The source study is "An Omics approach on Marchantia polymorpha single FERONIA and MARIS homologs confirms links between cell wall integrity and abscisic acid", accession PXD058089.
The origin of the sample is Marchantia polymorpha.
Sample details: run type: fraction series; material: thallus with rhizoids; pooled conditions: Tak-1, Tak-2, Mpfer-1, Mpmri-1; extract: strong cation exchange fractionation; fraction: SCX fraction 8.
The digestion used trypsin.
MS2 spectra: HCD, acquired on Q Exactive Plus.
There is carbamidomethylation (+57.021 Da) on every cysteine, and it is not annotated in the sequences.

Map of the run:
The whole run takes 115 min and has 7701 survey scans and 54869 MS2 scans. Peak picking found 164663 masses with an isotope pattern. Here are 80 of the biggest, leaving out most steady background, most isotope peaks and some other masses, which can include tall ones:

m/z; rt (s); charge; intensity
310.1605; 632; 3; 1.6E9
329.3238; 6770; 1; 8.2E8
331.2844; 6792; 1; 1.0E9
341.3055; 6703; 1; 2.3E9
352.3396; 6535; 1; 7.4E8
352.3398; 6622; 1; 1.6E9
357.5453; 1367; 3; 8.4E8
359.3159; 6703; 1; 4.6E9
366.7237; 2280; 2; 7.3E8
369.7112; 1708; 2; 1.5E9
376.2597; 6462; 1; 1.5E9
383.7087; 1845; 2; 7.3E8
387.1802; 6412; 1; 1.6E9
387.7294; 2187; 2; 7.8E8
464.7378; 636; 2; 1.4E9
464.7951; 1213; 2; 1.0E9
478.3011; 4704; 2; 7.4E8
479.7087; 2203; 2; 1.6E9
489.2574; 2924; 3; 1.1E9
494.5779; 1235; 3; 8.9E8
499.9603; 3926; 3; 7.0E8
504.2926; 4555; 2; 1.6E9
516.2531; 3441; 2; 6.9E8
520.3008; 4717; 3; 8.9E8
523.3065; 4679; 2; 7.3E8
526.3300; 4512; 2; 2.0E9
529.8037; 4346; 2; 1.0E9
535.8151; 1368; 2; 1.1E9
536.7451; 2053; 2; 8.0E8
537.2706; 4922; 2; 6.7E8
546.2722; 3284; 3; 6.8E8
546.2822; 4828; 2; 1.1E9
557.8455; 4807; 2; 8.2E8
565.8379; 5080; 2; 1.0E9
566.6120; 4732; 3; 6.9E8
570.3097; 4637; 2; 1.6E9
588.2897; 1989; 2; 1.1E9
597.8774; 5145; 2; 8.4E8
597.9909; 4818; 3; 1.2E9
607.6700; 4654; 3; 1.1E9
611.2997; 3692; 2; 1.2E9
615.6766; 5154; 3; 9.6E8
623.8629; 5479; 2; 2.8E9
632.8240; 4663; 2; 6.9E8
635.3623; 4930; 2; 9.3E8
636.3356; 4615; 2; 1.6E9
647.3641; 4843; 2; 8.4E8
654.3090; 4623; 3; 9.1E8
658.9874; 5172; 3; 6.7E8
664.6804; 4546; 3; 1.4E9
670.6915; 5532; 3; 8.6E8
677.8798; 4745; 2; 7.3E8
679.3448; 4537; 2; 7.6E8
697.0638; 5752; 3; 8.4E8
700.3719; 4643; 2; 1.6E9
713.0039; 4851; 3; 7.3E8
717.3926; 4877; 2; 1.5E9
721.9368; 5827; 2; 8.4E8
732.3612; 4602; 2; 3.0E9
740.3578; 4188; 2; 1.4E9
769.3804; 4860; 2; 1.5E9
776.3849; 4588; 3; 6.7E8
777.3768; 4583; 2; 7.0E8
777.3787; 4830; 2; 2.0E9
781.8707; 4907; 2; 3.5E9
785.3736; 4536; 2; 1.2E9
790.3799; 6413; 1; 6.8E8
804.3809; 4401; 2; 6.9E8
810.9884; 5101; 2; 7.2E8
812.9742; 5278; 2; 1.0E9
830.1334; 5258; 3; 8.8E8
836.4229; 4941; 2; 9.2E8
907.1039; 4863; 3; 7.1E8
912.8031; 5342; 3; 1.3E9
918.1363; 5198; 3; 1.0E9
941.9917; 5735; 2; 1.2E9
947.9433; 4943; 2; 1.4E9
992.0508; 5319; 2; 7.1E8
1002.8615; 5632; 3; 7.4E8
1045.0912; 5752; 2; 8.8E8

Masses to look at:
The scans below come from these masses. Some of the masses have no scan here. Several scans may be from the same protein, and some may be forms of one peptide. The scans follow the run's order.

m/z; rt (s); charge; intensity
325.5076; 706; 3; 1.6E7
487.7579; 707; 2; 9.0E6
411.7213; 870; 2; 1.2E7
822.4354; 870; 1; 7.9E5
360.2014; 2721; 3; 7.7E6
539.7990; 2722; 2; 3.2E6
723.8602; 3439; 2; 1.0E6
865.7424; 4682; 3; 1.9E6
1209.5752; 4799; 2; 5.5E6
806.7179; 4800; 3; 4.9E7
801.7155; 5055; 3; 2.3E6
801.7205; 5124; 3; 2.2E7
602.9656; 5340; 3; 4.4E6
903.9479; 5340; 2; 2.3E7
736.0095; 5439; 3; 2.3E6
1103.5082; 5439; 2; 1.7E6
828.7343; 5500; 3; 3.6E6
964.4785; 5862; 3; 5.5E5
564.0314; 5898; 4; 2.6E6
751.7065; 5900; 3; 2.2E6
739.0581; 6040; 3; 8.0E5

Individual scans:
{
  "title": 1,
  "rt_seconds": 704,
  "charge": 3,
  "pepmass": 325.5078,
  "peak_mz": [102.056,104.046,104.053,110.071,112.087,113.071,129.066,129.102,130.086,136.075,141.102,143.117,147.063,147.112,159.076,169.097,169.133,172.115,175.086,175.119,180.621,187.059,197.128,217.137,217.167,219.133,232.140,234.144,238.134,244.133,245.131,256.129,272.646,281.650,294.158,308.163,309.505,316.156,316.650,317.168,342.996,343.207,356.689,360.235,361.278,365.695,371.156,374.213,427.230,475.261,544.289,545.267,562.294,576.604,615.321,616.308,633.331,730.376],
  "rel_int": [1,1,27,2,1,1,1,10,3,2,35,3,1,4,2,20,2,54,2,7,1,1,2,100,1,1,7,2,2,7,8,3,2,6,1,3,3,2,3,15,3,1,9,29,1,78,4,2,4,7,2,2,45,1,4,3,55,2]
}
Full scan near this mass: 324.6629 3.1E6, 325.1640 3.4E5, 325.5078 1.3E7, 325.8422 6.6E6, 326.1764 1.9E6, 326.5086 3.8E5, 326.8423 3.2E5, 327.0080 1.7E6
Ion assignments: y1 at 175.119 | y2 at 232.140 | y3 at 360.235 | y3^2 at 180.621 | y4 at 475.261 | y4^2 at 238.134 | y5 at 562.294 | y5^2 at 281.650 | y6 at 633.331 | y6^2 at 317.168 | y7 at 730.376 | y7^2 at 365.695 | y7^3 at 244.133 | b2 at 245.131 | y3-NH3 at 343.207 | y5-NH3 at 545.267 | y5-H2O^2 at 272.646 | y6-H2O at 615.321 | y6-NH3 at 616.308 | y6-H2O^2 at 308.163 | y7-H2O^2 at 356.689 | a2 at 217.137 | int PA-CO at 141.102 | int AS at 159.076 | int PA at 169.097 | int PAS at 256.129 | int PASD at 371.156 | M immonium at 104.053 | R-NH3 immonium at 112.087
Suggested sequence: MIPASDKGR - 0.99
Protein: Tr-type G domain-containing protein (AXG93_1040s1360, A0A176VGF7)

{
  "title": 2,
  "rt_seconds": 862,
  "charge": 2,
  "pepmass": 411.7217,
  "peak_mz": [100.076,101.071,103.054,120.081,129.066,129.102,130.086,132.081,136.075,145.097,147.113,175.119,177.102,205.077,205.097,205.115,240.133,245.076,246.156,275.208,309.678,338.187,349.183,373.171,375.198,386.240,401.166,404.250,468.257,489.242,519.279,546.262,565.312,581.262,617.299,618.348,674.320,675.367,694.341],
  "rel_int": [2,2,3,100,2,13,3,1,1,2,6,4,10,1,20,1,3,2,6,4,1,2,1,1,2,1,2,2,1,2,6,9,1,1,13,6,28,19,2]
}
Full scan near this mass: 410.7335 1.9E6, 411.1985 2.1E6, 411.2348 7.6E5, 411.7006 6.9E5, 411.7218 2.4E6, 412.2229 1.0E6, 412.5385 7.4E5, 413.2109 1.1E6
Ion assignments: y1 at 147.113 | y2 at 275.208 | y3 at 404.250 | y4 at 519.279 | y5 at 618.348 | y5^2 at 309.678 | y6 at 675.367 | y6^2 at 338.187 | b2 at 205.097 | y1-H2O at 129.102 | y1-NH3 at 130.086 | y3-H2O at 386.240 | a2 at 177.102 | int DE at 245.076 | int DEK at 373.171 | int GVDE at 401.166 | F immonium at 120.081
Suggested sequence: FGVDEKK - 0.99
Protein: Tr-type G domain-containing protein (AXG93_1040s1360, A0A176VGF7)

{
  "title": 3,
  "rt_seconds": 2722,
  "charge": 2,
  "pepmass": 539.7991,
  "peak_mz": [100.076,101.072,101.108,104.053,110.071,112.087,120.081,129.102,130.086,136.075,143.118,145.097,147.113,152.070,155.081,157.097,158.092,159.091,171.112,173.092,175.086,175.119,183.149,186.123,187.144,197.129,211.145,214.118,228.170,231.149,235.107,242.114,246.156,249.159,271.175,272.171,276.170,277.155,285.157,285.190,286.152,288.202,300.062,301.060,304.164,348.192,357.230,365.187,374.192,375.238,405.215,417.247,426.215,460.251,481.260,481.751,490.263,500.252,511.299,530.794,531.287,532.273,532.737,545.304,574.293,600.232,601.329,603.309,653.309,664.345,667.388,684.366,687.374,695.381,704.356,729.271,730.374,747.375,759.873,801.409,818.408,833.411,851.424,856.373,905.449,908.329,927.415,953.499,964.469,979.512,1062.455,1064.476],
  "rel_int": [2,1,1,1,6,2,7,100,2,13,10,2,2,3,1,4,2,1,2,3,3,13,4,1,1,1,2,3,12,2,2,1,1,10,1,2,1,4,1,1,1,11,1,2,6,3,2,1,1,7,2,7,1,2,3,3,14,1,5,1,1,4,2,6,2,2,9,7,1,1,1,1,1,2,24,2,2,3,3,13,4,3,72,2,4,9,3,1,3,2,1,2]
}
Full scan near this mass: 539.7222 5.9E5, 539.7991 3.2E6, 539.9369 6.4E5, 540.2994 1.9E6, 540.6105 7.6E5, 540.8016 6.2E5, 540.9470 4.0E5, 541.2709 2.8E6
Ion assignments: y1 at 175.119 | y2 at 288.202 | y3 at 417.247 | y4 at 532.273 | y5 at 603.309 | y6 at 704.356 | y7 at 851.424 | y7^2 at 426.215 | y8 at 979.512 | y8^2 at 490.263 | b2 at 228.170 | b3 at 375.238 | y1-NH3 at 158.092 | y2-NH3 at 271.175 | y7-H2O at 833.411 | y8-H2O^2 at 481.260 | y8-NH3^2 at 481.751 | b2-NH3 at 211.145 | b3-H2O at 357.230 | precursor-H2O^2 at 530.794 | precursor-NH3^2 at 531.287 | K immonium at 101.108 | R-NH3 immonium at 112.087 | F immonium at 120.081
Suggested sequence: VKFTADELR - 0.99
Protein: Tr-type G domain-containing protein (AXG93_1040s1360, A0A176VGF7)

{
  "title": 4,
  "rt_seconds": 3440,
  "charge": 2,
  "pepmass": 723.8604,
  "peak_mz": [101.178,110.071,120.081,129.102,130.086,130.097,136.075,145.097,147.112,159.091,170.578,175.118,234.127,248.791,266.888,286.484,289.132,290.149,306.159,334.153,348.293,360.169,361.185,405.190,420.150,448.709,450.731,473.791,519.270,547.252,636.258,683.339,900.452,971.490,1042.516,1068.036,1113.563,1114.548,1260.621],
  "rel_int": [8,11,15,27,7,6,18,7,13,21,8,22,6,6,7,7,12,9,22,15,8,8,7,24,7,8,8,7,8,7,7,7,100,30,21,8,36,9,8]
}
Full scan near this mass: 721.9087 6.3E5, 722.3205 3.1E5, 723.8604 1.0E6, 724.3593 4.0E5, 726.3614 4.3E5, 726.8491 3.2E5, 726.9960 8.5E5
Ion assignments: y1 at 175.118 | y8 at 900.452 | y8^2 at 450.731 | y9 at 971.490 | y10 at 1042.516 | y11 at 1113.563 | y12 at 1260.621 | b2 at 334.153 | b3 at 405.190 | a2 at 306.159 | int FAA at 290.149 | int FAAA at 361.185 | F immonium at 120.081 | W immonium at 159.091
Suggested sequence: WFAAAPTSTQPNR - 0.99
Protein: Uncharacterized protein (AXG93_458s1040, A0A176VXB4)

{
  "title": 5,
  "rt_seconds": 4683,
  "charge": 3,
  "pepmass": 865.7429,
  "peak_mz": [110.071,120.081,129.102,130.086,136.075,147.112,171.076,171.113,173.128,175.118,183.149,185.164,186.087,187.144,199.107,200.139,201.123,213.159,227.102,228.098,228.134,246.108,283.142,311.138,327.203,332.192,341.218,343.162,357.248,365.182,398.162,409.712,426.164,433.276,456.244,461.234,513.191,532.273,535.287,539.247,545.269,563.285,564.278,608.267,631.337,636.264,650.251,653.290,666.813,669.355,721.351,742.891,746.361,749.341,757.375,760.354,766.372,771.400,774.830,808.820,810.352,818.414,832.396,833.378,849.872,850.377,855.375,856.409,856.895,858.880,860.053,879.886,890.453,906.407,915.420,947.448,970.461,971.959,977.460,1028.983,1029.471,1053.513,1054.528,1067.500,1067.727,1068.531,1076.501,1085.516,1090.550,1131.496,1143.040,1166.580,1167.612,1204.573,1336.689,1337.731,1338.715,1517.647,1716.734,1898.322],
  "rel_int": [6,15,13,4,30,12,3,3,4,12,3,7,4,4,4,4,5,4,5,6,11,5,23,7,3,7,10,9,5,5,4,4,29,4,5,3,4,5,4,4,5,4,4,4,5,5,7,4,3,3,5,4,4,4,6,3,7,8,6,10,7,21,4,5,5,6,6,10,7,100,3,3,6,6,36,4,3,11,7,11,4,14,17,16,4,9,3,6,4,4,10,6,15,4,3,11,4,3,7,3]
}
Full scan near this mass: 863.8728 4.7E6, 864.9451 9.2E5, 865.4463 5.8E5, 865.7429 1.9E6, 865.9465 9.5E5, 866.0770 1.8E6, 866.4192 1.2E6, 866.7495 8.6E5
Ion assignments: y1 at 147.112 | y3 at 332.192 | y4 at 461.234 | y5 at 532.273 | y6 at 631.337 | y7 at 746.361 | y9 at 970.461 | y10 at 1067.500 | y11 at 1204.573 | y14^2 at 774.830 | y15^2 at 810.352 | y16 at 1716.734 | y16^2 at 858.880 | y17^2 at 915.420 | y18^2 at 971.959 | y19^2 at 1028.983 | y20^2 at 1085.516 | y21^2 at 1143.040 | b2 at 311.138 | b3 at 426.164 | b4 at 539.247 | b5 at 653.290 | b6 at 766.372 | b15^2 at 856.895 | y1-H2O at 129.102 | y1-NH3 at 130.086 | y16-H2O^2 at 849.872 | y17-H2O^2 at 906.407 | b5-NH3 at 636.264 | b6-NH3 at 749.341 | a2 at 283.142 | precursor-NH3^3 at 860.053 | int VA at 171.113 | int AN at 186.087 | int LN-CO at 200.139 | int LN at 228.134 | int LNL at 341.218 | int DLN at 343.162 | int PAND at 398.162 | int DLNL at 456.244 | int PANDD at 513.191 | int PANDDH at 650.251 | H immonium at 110.071 | F immonium at 120.081 | Y immonium at 136.075 | y16-H2O^2 isotope at 850.377
Suggested sequence: YFDLNLLPANDDHPSHDVAEGQK - 0.99
Protein: Uncharacterized protein (AXG93_458s1040, A0A176VXB4)

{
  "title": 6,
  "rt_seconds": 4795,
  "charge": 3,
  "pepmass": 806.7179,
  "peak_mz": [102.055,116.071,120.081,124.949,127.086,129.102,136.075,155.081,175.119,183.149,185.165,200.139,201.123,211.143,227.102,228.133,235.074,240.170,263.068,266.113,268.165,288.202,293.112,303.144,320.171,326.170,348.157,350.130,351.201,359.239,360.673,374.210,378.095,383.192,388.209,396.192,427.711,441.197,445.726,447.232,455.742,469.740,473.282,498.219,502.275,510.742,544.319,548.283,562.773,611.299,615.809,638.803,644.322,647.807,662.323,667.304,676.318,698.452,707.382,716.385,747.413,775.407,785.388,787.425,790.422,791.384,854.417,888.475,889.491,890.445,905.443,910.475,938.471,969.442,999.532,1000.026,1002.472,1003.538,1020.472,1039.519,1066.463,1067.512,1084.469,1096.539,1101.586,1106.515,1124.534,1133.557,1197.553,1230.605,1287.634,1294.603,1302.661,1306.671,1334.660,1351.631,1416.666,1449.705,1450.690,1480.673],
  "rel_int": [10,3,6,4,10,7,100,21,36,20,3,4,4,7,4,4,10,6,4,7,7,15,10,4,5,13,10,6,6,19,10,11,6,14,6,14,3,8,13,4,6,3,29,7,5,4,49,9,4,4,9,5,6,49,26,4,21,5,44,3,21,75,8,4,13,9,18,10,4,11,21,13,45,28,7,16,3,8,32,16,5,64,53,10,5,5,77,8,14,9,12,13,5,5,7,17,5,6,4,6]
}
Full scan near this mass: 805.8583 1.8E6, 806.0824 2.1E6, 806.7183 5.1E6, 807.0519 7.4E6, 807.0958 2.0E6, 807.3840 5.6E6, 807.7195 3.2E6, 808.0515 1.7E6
Ion assignments: y1 at 175.119 | y2 at 288.202 | y3 at 359.239 | y4 at 473.282 | y5 at 544.319 | y6 at 707.382 | y7 at 854.417 | y7^2 at 427.711 | y8 at 969.442 | y9 at 1084.469 | y10 at 1197.553 | y11 at 1294.603 | y11^2 at 647.807 | y12 at 1351.631 | y12^2 at 676.318 | y13 at 1480.673 | y17^3 at 667.304 | b2 at 320.171 | b4 at 548.283 | b5 at 662.323 | b6 at 775.407 | b6^2 at 388.209 | b7 at 938.471 | b7^2 at 469.740 | b8 at 1067.512 | b9 at 1124.534 | b9^2 at 562.773 | b10^2 at 611.299 | b11 at 1334.660 | b12 at 1449.705 | y7-CH4SO at 790.422 | y8-CH4SO at 905.443 | y9-CH4SO at 1020.472 | y9-H2O at 1066.463 | y10-CH4SO at 1133.557 | y11-CH4SO at 1230.605 | y11-CH4SO^2 at 615.809 | y11-H2O^2 at 638.803 | y12-CH4SO at 1287.634 | y12-CH4SO^2 at 644.322 | y13-CH4SO at 1416.666 | b2-NH3 at 303.144 | b9-H2O at 1106.515 | a6 at 747.413 | a7 at 910.475 | a8 at 1039.519 | a9 at 1096.539 | a11 at 1306.671 | precursor-CH4SO^3 at 785.388 | int GP-CO at 127.086 | int GP at 155.081 | int PL-CO at 183.149 | int NL-CO at 200.139 | int PL at 211.143 | int NL at 228.133 | int DM[+15.9949]-CO at 235.074 | int DM[+15.9949] at 263.068 | int GPL at 268.165 | int YE at 293.112 | int PLD at 326.170 | int DDM[+15.9949] at 378.095 | int GPLD at 383.192 | int PLDD at 441.197 | E immonium at 102.055 | Y immonium at 136.075
Suggested sequence: YRVENLYEGPLDDM[+15.9949]YANAIR - 0.99
Protein: Tr-type G domain-containing protein (AXG93_1040s1360, A0A176VGF7)

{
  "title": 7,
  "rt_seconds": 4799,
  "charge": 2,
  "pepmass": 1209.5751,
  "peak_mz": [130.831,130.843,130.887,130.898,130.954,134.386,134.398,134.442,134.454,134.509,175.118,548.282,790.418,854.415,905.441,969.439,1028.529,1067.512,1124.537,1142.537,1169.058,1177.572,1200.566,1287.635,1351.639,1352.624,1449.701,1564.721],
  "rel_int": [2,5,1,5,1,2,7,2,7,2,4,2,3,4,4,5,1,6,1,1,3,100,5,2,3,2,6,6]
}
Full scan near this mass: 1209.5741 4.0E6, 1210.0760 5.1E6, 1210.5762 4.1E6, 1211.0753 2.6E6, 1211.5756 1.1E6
The same neutral mass as scan 6, at another charge and at about the same time. Recurring here: scan 6's b4, b8, b9, b12, y1, y7, y8 and y12.
Ion assignments: y1 at 175.118 | y7 at 854.415 | y8 at 969.439 | y12 at 1351.639 | b4 at 548.282 | b8 at 1067.512 | b9 at 1124.537 | b12 at 1449.701 | b13 at 1564.721 | y7-CH4SO at 790.418 | y8-CH4SO at 905.441 | y12-CH4SO at 1287.635 | precursor-CH4SO^2 at 1177.572 | precursor-H2O^2 at 1200.566
Suggested sequence: YRVENLYEGPLDDM[+15.9949]YANAIR - 0.90
Protein: Tr-type G domain-containing protein (AXG93_1040s1360, A0A176VGF7)

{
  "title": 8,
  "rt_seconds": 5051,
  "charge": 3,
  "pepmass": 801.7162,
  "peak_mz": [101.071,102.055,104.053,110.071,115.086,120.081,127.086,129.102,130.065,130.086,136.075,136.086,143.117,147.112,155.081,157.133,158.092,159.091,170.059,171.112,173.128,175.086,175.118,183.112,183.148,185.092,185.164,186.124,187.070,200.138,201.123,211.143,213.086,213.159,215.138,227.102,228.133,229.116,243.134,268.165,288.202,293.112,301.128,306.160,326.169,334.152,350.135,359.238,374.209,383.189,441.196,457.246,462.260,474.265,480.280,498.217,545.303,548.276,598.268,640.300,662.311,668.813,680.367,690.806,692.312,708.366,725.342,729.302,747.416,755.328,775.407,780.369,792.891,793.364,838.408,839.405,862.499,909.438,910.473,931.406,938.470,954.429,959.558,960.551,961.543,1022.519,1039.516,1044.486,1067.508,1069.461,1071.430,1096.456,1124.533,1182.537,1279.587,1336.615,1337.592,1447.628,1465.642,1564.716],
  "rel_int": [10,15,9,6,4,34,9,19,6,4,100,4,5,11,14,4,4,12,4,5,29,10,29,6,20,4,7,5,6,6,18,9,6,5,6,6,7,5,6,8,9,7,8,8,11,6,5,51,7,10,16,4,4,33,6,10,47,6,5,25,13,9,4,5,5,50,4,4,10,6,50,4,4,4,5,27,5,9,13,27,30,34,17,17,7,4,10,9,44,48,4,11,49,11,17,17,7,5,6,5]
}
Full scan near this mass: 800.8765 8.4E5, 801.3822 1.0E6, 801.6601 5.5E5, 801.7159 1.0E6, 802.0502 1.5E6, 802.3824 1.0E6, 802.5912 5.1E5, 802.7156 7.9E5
Compared with scan 6, this peptide measures about 15.01 Da lighter. The peaks in common include that scan's b4, b6, b7, b8, b9, y1, y2 and y3. Shifted by that mass: scan 6's y7 to 839.405, y8 to 954.429, y9 to 1069.461, y10 to 1182.537, y11 to 1279.587.
Ion assignments: y1 at 175.118 | y2 at 288.202 | y3 at 359.238 | y4 at 474.265 | y5 at 545.303 | y6 at 708.366 | y7 at 839.405 | y8 at 954.429 | y9 at 1069.461 | y10 at 1182.537 | y11 at 1279.587 | y11^2 at 640.300 | y12 at 1336.615 | y12^2 at 668.813 | y13 at 1465.642 | b4 at 548.276 | b6 at 775.407 | b7 at 938.470 | b8 at 1067.508 | b9 at 1124.533 | b12^2 at 725.342 | b13 at 1564.716 | y1-NH3 at 158.092 | y4-NH3 at 457.246 | y13-H2O at 1447.628 | a6 at 747.416 | a7 at 910.473 | a8 at 1039.516 | int GP-CO at 127.086 | int GP at 155.081 | int PL-CO at 183.148 | int EG at 187.070 | int NL-CO at 200.138 | int VE-CO at 201.123 | int PL at 211.143 | int NL at 228.133 | int VE at 229.116 | int GPL at 268.165 | int YE at 293.112 | int PLD at 326.169 | int YEG at 350.135 | int GPLD at 383.189 | int PLDD at 441.196 | E immonium at 102.055 | M immonium at 104.053 | Y immonium at 136.075
Suggested sequence: YRVENLYEGPLDDMYAN[+0.9840]AIR - 0.99
Protein: Tr-type G domain-containing protein (AXG93_1040s1360, A0A176VGF7)

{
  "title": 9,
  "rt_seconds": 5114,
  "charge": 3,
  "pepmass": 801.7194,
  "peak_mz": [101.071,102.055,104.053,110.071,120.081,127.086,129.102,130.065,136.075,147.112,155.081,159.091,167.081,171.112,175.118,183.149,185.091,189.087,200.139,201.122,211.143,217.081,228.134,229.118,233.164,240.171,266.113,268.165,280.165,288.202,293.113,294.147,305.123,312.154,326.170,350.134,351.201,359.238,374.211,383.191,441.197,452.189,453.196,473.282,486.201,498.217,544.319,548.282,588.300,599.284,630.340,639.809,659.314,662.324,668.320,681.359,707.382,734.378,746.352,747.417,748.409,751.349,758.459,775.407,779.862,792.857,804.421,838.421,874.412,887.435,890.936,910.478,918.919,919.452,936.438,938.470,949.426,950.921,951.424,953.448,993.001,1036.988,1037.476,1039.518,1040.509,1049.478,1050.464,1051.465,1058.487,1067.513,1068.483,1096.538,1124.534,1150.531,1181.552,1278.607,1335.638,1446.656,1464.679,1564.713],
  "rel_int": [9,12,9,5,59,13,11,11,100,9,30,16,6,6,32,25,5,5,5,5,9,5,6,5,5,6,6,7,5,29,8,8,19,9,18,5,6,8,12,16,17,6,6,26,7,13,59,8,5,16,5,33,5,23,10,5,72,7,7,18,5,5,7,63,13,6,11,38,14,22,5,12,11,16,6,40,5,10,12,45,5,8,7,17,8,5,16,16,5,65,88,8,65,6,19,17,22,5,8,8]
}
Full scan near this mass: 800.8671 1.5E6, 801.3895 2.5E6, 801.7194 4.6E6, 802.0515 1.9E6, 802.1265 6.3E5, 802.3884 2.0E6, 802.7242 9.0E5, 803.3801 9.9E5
Ion assignments: y1 at 175.118 | y2 at 288.202 | y3 at 359.238 | y4 at 473.282 | y5 at 544.319 | y6 at 707.382 | y7 at 838.421 | y8 at 953.448 | y9 at 1068.483 | y10 at 1181.552 | y11 at 1278.607 | y11^2 at 639.809 | y12 at 1335.638 | y12^2 at 668.320 | y13 at 1464.679 | b4 at 548.282 | b5 at 662.324 | b6 at 775.407 | b7 at 938.470 | b8 at 1067.513 | b9 at 1124.534 | b13 at 1564.713 | y9-H2O at 1050.464 | y12-H2O^2 at 659.314 | y13-H2O at 1446.656 | a6 at 747.417 | a7 at 910.478 | a8 at 1039.518 | a9 at 1096.538 | int GP-CO at 127.086 | int GP at 155.081 | int PL-CO at 183.149 | int NL-CO at 200.139 | int VE-CO at 201.122 | int PL at 211.143 | int NL at 228.134 | int VE at 229.118 | int GPL at 268.165 | int YE at 293.113 | int PLD at 326.170 | int YEG at 350.134 | int GPLD at 383.191 | int PLDD at 441.197 | E immonium at 102.055 | M immonium at 104.053 | Y immonium at 136.075 | y9-H2O isotope at 1051.465
Suggested sequence: YRVENLYEGPLDDMYANAIR via the M+1 peak - 0.99
Protein: Tr-type G domain-containing protein (AXG93_1040s1360, A0A176VGF7)

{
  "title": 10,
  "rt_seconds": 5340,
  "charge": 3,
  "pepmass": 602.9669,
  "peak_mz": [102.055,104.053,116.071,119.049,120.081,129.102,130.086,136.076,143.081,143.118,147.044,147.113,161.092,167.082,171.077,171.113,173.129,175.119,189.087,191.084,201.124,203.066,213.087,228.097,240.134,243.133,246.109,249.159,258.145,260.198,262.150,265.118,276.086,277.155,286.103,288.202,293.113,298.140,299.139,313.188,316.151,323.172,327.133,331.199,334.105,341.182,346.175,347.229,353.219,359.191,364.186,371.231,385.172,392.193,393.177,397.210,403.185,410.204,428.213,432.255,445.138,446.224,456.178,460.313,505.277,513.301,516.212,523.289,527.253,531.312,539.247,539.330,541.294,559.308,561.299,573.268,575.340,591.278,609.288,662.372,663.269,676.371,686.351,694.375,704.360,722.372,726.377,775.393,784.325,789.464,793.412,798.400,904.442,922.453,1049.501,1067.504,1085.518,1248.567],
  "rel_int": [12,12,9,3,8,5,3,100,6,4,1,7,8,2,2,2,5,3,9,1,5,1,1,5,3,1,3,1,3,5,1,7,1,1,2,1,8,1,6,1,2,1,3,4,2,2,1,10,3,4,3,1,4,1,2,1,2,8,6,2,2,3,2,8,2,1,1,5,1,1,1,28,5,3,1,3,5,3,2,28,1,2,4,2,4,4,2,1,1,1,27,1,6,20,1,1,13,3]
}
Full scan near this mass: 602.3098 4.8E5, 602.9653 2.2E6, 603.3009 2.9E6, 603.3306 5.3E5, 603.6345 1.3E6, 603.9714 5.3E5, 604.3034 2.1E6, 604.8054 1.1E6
Ion assignments: y1 at 147.113 | y2 at 260.198 | y3 at 347.229 | y4 at 460.313 | y5 at 575.340 | y6 at 662.372 | y7 at 793.412 | y7^2 at 397.210 | y8 at 922.453 | y9 at 1085.518 | b2 at 189.087 | b3 at 246.109 | b4 at 359.191 | b5 at 446.224 | b6 at 559.308 | b7 at 722.372 | y1-H2O at 129.102 | y1-NH3 at 130.086 | y8-H2O at 904.442 | y9-H2O at 1067.504 | b2-H2O at 171.077 | b3-H2O at 228.097 | b4-H2O at 341.182 | b5-H2O at 428.213 | b6-H2O at 541.294 | b7-H2O at 704.360 | a2 at 161.092 | a4 at 331.199 | a6 at 531.312 | a7 at 694.375 | int GI-CO at 143.118 | int GI at 171.113 | int IS-CO at 173.129 | int IS at 201.124 | int SD at 203.066 | int GIS-H2O at 240.134 | int LY-CO at 249.159 | int GIS at 258.145 | int YE-CO at 265.118 | int LY at 277.155 | int YE at 293.113 | int SDL-H2O at 298.140 | int YY-CO at 299.139 | int SDL at 316.151 | int YY at 327.133 | int MSD at 334.105 | int SLY-H2O at 346.175 | int SLY at 364.186 | int GISL at 371.231 | int SDLS at 403.185 | int YYE at 456.178 | int SLYY at 527.253 | E immonium at 102.055 | M immonium at 104.053 | Y immonium at 136.076
Suggested sequence: STGISLYYEMSDLSLK - 0.99
Protein: Tr-type G domain-containing protein (AXG93_1040s1360, A0A176VGF7)

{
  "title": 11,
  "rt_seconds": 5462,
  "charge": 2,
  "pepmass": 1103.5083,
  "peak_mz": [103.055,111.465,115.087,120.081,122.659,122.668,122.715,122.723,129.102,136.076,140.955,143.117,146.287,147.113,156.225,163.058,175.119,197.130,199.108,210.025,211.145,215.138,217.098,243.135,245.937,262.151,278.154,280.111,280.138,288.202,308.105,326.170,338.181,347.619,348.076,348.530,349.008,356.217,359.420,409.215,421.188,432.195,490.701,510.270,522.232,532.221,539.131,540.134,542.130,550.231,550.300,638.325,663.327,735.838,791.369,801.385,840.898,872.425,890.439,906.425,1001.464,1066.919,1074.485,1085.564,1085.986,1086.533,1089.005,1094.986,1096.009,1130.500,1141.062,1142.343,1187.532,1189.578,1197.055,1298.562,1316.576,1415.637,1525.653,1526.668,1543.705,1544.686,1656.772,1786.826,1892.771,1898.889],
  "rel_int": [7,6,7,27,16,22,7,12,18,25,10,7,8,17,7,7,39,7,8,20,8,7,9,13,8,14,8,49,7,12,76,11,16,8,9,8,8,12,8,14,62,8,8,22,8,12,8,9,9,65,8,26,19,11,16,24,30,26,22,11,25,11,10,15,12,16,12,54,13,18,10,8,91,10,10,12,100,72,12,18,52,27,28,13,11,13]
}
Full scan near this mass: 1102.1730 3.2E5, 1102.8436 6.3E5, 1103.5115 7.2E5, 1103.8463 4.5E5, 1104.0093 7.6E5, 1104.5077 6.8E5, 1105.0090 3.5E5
Ion assignments: y1 at 175.119 | y2 at 262.151 | y3 at 409.215 | y4 at 510.270 | y5 at 638.325 | y6 at 801.385 | y7 at 872.425 | y8 at 1001.464 | y9 at 1130.500 | y10 at 1187.532 | y11 at 1316.576 | y12 at 1415.637 | y13 at 1543.705 | y14 at 1656.772 | y16 at 1898.889 | b2 at 308.105 | b3 at 421.188 | b4 at 550.231 | b5 at 663.327 | b6 at 791.369 | b7 at 890.439 | y11-H2O at 1298.562 | y13-NH3 at 1526.668 | b4-H2O at 532.221 | a2 at 280.111 | a4 at 522.232 | precursor-NH3^2 at 1094.986 | int LE-CO at 215.138 | int LE at 243.135 | int LEL at 356.217 | F immonium at 120.081 | Y immonium at 136.076
Suggested sequence: CFLELQVEGEEAYQTFSR - 0.99
Protein: Tr-type G domain-containing protein (AXG93_1040s1360, A0A176VGF7)

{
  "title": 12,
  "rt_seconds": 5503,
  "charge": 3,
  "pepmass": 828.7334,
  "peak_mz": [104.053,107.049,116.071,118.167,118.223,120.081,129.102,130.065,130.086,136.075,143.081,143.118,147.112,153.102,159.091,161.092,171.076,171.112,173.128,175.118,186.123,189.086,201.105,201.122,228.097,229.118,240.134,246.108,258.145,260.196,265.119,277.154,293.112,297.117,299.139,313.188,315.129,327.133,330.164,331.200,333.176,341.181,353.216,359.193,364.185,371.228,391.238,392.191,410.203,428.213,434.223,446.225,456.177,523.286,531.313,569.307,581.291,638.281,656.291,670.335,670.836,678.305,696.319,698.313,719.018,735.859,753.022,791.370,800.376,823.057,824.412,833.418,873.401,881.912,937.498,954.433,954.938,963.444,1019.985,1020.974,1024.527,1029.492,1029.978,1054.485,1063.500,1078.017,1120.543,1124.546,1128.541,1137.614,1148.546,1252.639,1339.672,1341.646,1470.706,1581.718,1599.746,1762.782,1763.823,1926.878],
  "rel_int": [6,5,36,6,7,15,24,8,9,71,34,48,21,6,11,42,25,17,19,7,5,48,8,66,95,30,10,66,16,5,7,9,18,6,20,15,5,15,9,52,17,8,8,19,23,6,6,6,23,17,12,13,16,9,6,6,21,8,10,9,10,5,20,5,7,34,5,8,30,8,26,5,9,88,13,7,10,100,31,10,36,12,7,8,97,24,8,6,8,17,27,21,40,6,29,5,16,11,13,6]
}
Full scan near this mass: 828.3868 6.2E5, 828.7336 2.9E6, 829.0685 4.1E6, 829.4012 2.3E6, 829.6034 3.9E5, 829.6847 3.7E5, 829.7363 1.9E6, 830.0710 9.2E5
Relative to scan 10, the neutral mass is about 677.30 Da heavier. Shared peaks include that scan's b2, b3, b4, b5 and y1. Moved by the same mass: that scan's y2 to 937.498 (y8 here), y3 to 1024.527 (y9 here), y4 to 1137.614 (y10 here), y5 to 1252.639 (y11 here), y6 to 1339.672 (y12 here).
Ion assignments: y1 at 147.112 | y3 at 333.176 | y4 at 434.223 | y5 at 581.291 | y6 at 696.319 | y7 at 824.412 | y8 at 937.498 | y9 at 1024.527 | y10 at 1137.614 | y10^2 at 569.307 | y11 at 1252.639 | y12 at 1339.672 | y12^2 at 670.335 | y13 at 1470.706 | y13^2 at 735.859 | y14 at 1599.746 | y14^2 at 800.376 | y15^2 at 881.912 | y16^2 at 963.444 | y17^2 at 1019.985 | y18^2 at 1063.500 | y20^2 at 1148.546 | b2 at 189.086 | b3 at 246.108 | b4 at 359.193 | b5 at 446.225 | y1-H2O at 129.102 | y1-NH3 at 130.086 | y2-H2O at 258.145 | y6-H2O at 678.305 | y14-H2O^2 at 791.370 | y15-NH3^2 at 873.401 | y16-H2O^2 at 954.433 | y16-NH3^2 at 954.938 | y18-H2O^2 at 1054.485 | b2-H2O at 171.076 | b3-H2O at 228.097 | b4-H2O at 341.181 | b5-H2O at 428.213 | a2 at 161.092 | precursor-NH3^3 at 823.057 | int GI-CO at 143.118 | int GI at 171.112 | int IS-CO at 173.128 | int IS at 201.122 | int DL at 229.118 | int YE-CO at 265.119 | int LY at 277.154 | int YE at 293.112 | int YY-CO at 299.139 | int YY at 327.133 | int SLY at 364.185 | int GISL at 371.228 | int YYE at 456.177 | M immonium at 104.053 | F immonium at 120.081 | Y immonium at 136.075 | y12^2 isotope at 670.836
Suggested sequence: STGISLYYEMSDLSLKDFTGEK - 0.99
Protein: Tr-type G domain-containing protein (AXG93_1040s1360, A0A176VGF7)

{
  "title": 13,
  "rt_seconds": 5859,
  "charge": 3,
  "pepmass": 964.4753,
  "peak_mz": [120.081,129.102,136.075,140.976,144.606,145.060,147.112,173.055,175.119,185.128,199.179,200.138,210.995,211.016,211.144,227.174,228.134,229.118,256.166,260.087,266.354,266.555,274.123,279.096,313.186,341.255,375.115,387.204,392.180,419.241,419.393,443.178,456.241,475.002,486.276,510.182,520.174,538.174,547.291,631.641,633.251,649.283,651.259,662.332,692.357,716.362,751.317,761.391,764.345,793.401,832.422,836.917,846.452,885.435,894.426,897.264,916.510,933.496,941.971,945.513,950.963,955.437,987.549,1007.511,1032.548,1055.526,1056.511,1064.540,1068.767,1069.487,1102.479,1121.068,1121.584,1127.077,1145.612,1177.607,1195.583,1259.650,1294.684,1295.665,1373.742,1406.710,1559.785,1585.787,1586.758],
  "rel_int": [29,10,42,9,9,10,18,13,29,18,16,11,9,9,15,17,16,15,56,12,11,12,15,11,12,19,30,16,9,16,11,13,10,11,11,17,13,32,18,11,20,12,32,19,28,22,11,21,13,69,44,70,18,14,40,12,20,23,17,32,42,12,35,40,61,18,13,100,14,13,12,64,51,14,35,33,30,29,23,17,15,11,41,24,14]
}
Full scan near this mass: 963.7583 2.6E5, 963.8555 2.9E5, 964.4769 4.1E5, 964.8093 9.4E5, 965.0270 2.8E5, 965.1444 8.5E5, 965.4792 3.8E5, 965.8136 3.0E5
Ion assignments: y1 at 175.119 | y2^2 at 144.606 | y8 at 846.452 | y9 at 933.496 | y11 at 1195.583 | y12 at 1294.684 | y13^2 at 716.362 | y15 at 1585.787 | y15^2 at 793.401 | y16^2 at 836.917 | y17^2 at 894.426 | y18^2 at 950.963 | y19^2 at 1007.511 | y20^2 at 1064.540 | y21^2 at 1121.068 | y22^2 at 1177.607 | b2 at 173.055 | b3 at 260.087 | b4 at 375.115 | b5 at 538.174 | b6 at 651.259 | b7 at 764.345 | y17-H2O^2 at 885.435 | y18-H2O^2 at 941.971 | y20-H2O^2 at 1055.526 | b5-H2O at 520.174 | b6-H2O at 633.251 | a2 at 145.060 | a5 at 510.182 | int AL at 185.128 | int LI-CO at 199.179 | int IN-CO at 200.138 | int LI at 227.174 | int IN at 228.134 | int ID at 229.118 | int AAL at 256.166 | int DY at 279.096 | int DYL at 392.180 | int NLID at 456.241 | F immonium at 120.081 | Y immonium at 136.075
Suggested sequence: DGSDYLINLIDSPGHVDFSSEVTAALR - 0.99
Protein: Tr-type G domain-containing protein (AXG93_1040s1360, A0A176VGF7)

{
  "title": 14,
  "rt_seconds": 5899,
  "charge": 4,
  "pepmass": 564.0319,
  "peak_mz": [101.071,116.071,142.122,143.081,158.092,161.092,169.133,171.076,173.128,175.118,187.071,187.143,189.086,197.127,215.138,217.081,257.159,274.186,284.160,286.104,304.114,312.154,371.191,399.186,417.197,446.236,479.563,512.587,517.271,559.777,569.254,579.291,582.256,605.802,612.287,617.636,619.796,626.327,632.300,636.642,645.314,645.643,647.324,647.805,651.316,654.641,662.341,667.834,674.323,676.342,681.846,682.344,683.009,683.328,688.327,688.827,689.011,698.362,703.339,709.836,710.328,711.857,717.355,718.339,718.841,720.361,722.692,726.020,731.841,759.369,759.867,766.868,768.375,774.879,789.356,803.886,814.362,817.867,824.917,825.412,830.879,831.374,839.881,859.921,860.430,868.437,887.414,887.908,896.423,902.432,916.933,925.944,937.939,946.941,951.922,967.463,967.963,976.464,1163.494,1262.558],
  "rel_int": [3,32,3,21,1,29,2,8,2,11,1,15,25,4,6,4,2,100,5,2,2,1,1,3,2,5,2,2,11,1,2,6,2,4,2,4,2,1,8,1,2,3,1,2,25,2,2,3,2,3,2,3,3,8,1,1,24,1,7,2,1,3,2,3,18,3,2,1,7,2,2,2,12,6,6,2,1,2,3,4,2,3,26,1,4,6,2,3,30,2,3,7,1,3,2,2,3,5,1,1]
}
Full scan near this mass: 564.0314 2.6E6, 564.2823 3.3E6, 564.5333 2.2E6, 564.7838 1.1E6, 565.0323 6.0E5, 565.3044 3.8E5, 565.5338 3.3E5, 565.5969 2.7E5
Ion assignments: none made
Suggested sequence: none found

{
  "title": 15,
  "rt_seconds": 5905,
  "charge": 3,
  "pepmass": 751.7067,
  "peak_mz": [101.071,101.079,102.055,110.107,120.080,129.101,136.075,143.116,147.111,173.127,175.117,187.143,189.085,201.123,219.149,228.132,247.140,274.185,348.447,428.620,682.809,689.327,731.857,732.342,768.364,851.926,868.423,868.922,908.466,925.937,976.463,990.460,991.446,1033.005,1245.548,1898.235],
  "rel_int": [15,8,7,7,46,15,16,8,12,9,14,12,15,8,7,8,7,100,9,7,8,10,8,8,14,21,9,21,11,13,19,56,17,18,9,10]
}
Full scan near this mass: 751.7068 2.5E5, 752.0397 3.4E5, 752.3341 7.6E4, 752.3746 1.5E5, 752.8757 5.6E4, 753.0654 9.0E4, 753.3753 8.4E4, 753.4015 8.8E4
Ion assignments: y1 at 175.117 | y2 at 274.185 | y16^2 at 768.364 | y18^2 at 868.423 | y19^2 at 925.937 | y20^2 at 976.463 | y21^2 at 1033.005 | b2 at 189.085 | Q immonium at 101.071
Suggested sequence: STLTDSLVAAAGIIAQADAGDVR with a calcium ion in place of two protons (+37.947 Da); the site is not settled - 0.40 or anything else - 0.60
Protein: Tr-type G domain-containing protein (AXG93_1040s1360, A0A176VGF7), if the peptide is right

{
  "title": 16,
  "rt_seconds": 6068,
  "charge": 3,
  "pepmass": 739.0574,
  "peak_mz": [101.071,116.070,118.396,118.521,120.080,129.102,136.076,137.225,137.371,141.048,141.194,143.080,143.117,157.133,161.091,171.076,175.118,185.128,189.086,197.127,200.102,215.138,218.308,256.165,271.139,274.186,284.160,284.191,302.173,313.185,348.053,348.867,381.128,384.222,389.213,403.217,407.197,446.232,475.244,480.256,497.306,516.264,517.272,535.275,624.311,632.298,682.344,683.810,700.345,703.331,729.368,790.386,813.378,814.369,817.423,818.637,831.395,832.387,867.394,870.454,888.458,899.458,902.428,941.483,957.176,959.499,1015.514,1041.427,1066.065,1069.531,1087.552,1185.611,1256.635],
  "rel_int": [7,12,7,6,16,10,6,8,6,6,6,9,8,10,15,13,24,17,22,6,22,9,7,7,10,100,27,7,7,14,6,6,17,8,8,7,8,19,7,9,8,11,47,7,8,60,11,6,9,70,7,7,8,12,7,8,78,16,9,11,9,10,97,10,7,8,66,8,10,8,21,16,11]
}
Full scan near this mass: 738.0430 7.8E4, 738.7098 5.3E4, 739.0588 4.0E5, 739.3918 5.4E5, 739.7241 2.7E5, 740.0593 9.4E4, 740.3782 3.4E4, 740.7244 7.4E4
Ion assignments: y1 at 175.118 | y2 at 274.186 | y3 at 389.213 | y4 at 446.232 | y5 at 517.272 | y6 at 632.298 | y7 at 703.331 | y8 at 831.395 | y9 at 902.428 | y10 at 1015.514 | y12 at 1185.611 | y13 at 1256.635 | b2 at 189.086 | b3 at 302.173 | b4 at 403.217 | b8 at 817.423 | b9 at 888.458 | b10 at 959.499 | b12 at 1087.552 | y8-H2O at 813.378 | y8-NH3 at 814.369 | y8-H2O^2 at 407.197 | b2-H2O at 171.076 | b3-H2O at 284.160 | b7-H2O at 700.345 | b9-H2O at 870.454 | b10-H2O at 941.483 | a2 at 161.091 | int AA at 143.080 | int IA-CO at 157.133 | int IA at 185.128 | int TL-H2O at 197.127 | int AQ at 200.102 | int TL at 215.138 | int AQA at 271.139 | int IAQ at 313.185 | int IAQA at 384.222 | Q immonium at 101.071
Suggested sequence: STLTDSLVAAAGIIAQADAGDVR - 0.99
Protein: Tr-type G domain-containing protein (AXG93_1040s1360, A0A176VGF7)

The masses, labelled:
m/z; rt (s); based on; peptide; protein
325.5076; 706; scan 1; MIPASDKGR; Tr-type G domain-containing protein (A0A176VGF7)
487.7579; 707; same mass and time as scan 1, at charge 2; MIPASDKGR; Tr-type G domain-containing protein (A0A176VGF7)
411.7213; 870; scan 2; FGVDEKK; Tr-type G domain-containing protein (A0A176VGF7)
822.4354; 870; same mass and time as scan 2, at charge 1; FGVDEKK; Tr-type G domain-containing protein (A0A176VGF7)
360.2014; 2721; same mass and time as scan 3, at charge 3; VKFTADELR; Tr-type G domain-containing protein (A0A176VGF7)
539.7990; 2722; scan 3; VKFTADELR; Tr-type G domain-containing protein (A0A176VGF7)
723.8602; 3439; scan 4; WFAAAPTSTQPNR; Uncharacterized protein (A0A176VXB4)
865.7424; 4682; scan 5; YFDLNLLPANDDHPSHDVAEGQK; Uncharacterized protein (A0A176VXB4)
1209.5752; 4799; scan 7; YRVENLYEGPLDDM[+15.9949]YANAIR; Tr-type G domain-containing protein (A0A176VGF7)
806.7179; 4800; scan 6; YRVENLYEGPLDDM[+15.9949]YANAIR; Tr-type G domain-containing protein (A0A176VGF7)
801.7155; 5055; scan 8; YRVENLYEGPLDDMYAN[+0.9840]AIR; Tr-type G domain-containing protein (A0A176VGF7)
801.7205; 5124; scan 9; YRVENLYEGPLDDMYANAIR via the M+1 peak; Tr-type G domain-containing protein (A0A176VGF7)
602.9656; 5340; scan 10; STGISLYYEMSDLSLK; Tr-type G domain-containing protein (A0A176VGF7)
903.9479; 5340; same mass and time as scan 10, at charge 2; STGISLYYEMSDLSLK; Tr-type G domain-containing protein (A0A176VGF7)
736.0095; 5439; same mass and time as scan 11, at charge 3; CFLELQVEGEEAYQTFSR; Tr-type G domain-containing protein (A0A176VGF7)
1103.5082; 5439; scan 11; CFLELQVEGEEAYQTFSR; Tr-type G domain-containing protein (A0A176VGF7)
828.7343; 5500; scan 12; STGISLYYEMSDLSLKDFTGEK; Tr-type G domain-containing protein (A0A176VGF7)
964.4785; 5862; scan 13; DGSDYLINLIDSPGHVDFSSEVTAALR; Tr-type G domain-containing protein (A0A176VGF7)
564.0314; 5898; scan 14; unknown; -
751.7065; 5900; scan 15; STLTDSLVAAAGIIAQADAGDVR and a calcium ion in place of two protons (+37.947 Da), position not fixed by the fragments (only a guess); Tr-type G domain-containing protein (A0A176VGF7), if the peptide is right
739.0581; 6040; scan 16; STLTDSLVAAAGIIAQADAGDVR; Tr-type G domain-containing protein (A0A176VGF7)

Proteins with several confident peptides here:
- Scans 1, 2, 3, 6, 7, 8, 9, 10, 11, 12, 13 and 16: 9 peptides of Tr-type G domain-containing protein (AXG93_1040s1360, A0A176VGF7). These scans cover residues 2-10, 33-55, 72-120, 163-180, 233-239, 349-368 and 383-391 of its 843 residues. Scan 15 may belong here too.
- Scans 4 and 5: 2 peptides of Uncharacterized protein (AXG93_458s1040, A0A176VXB4). These scans cover residues 169-181 and 271-293 of its 543 residues.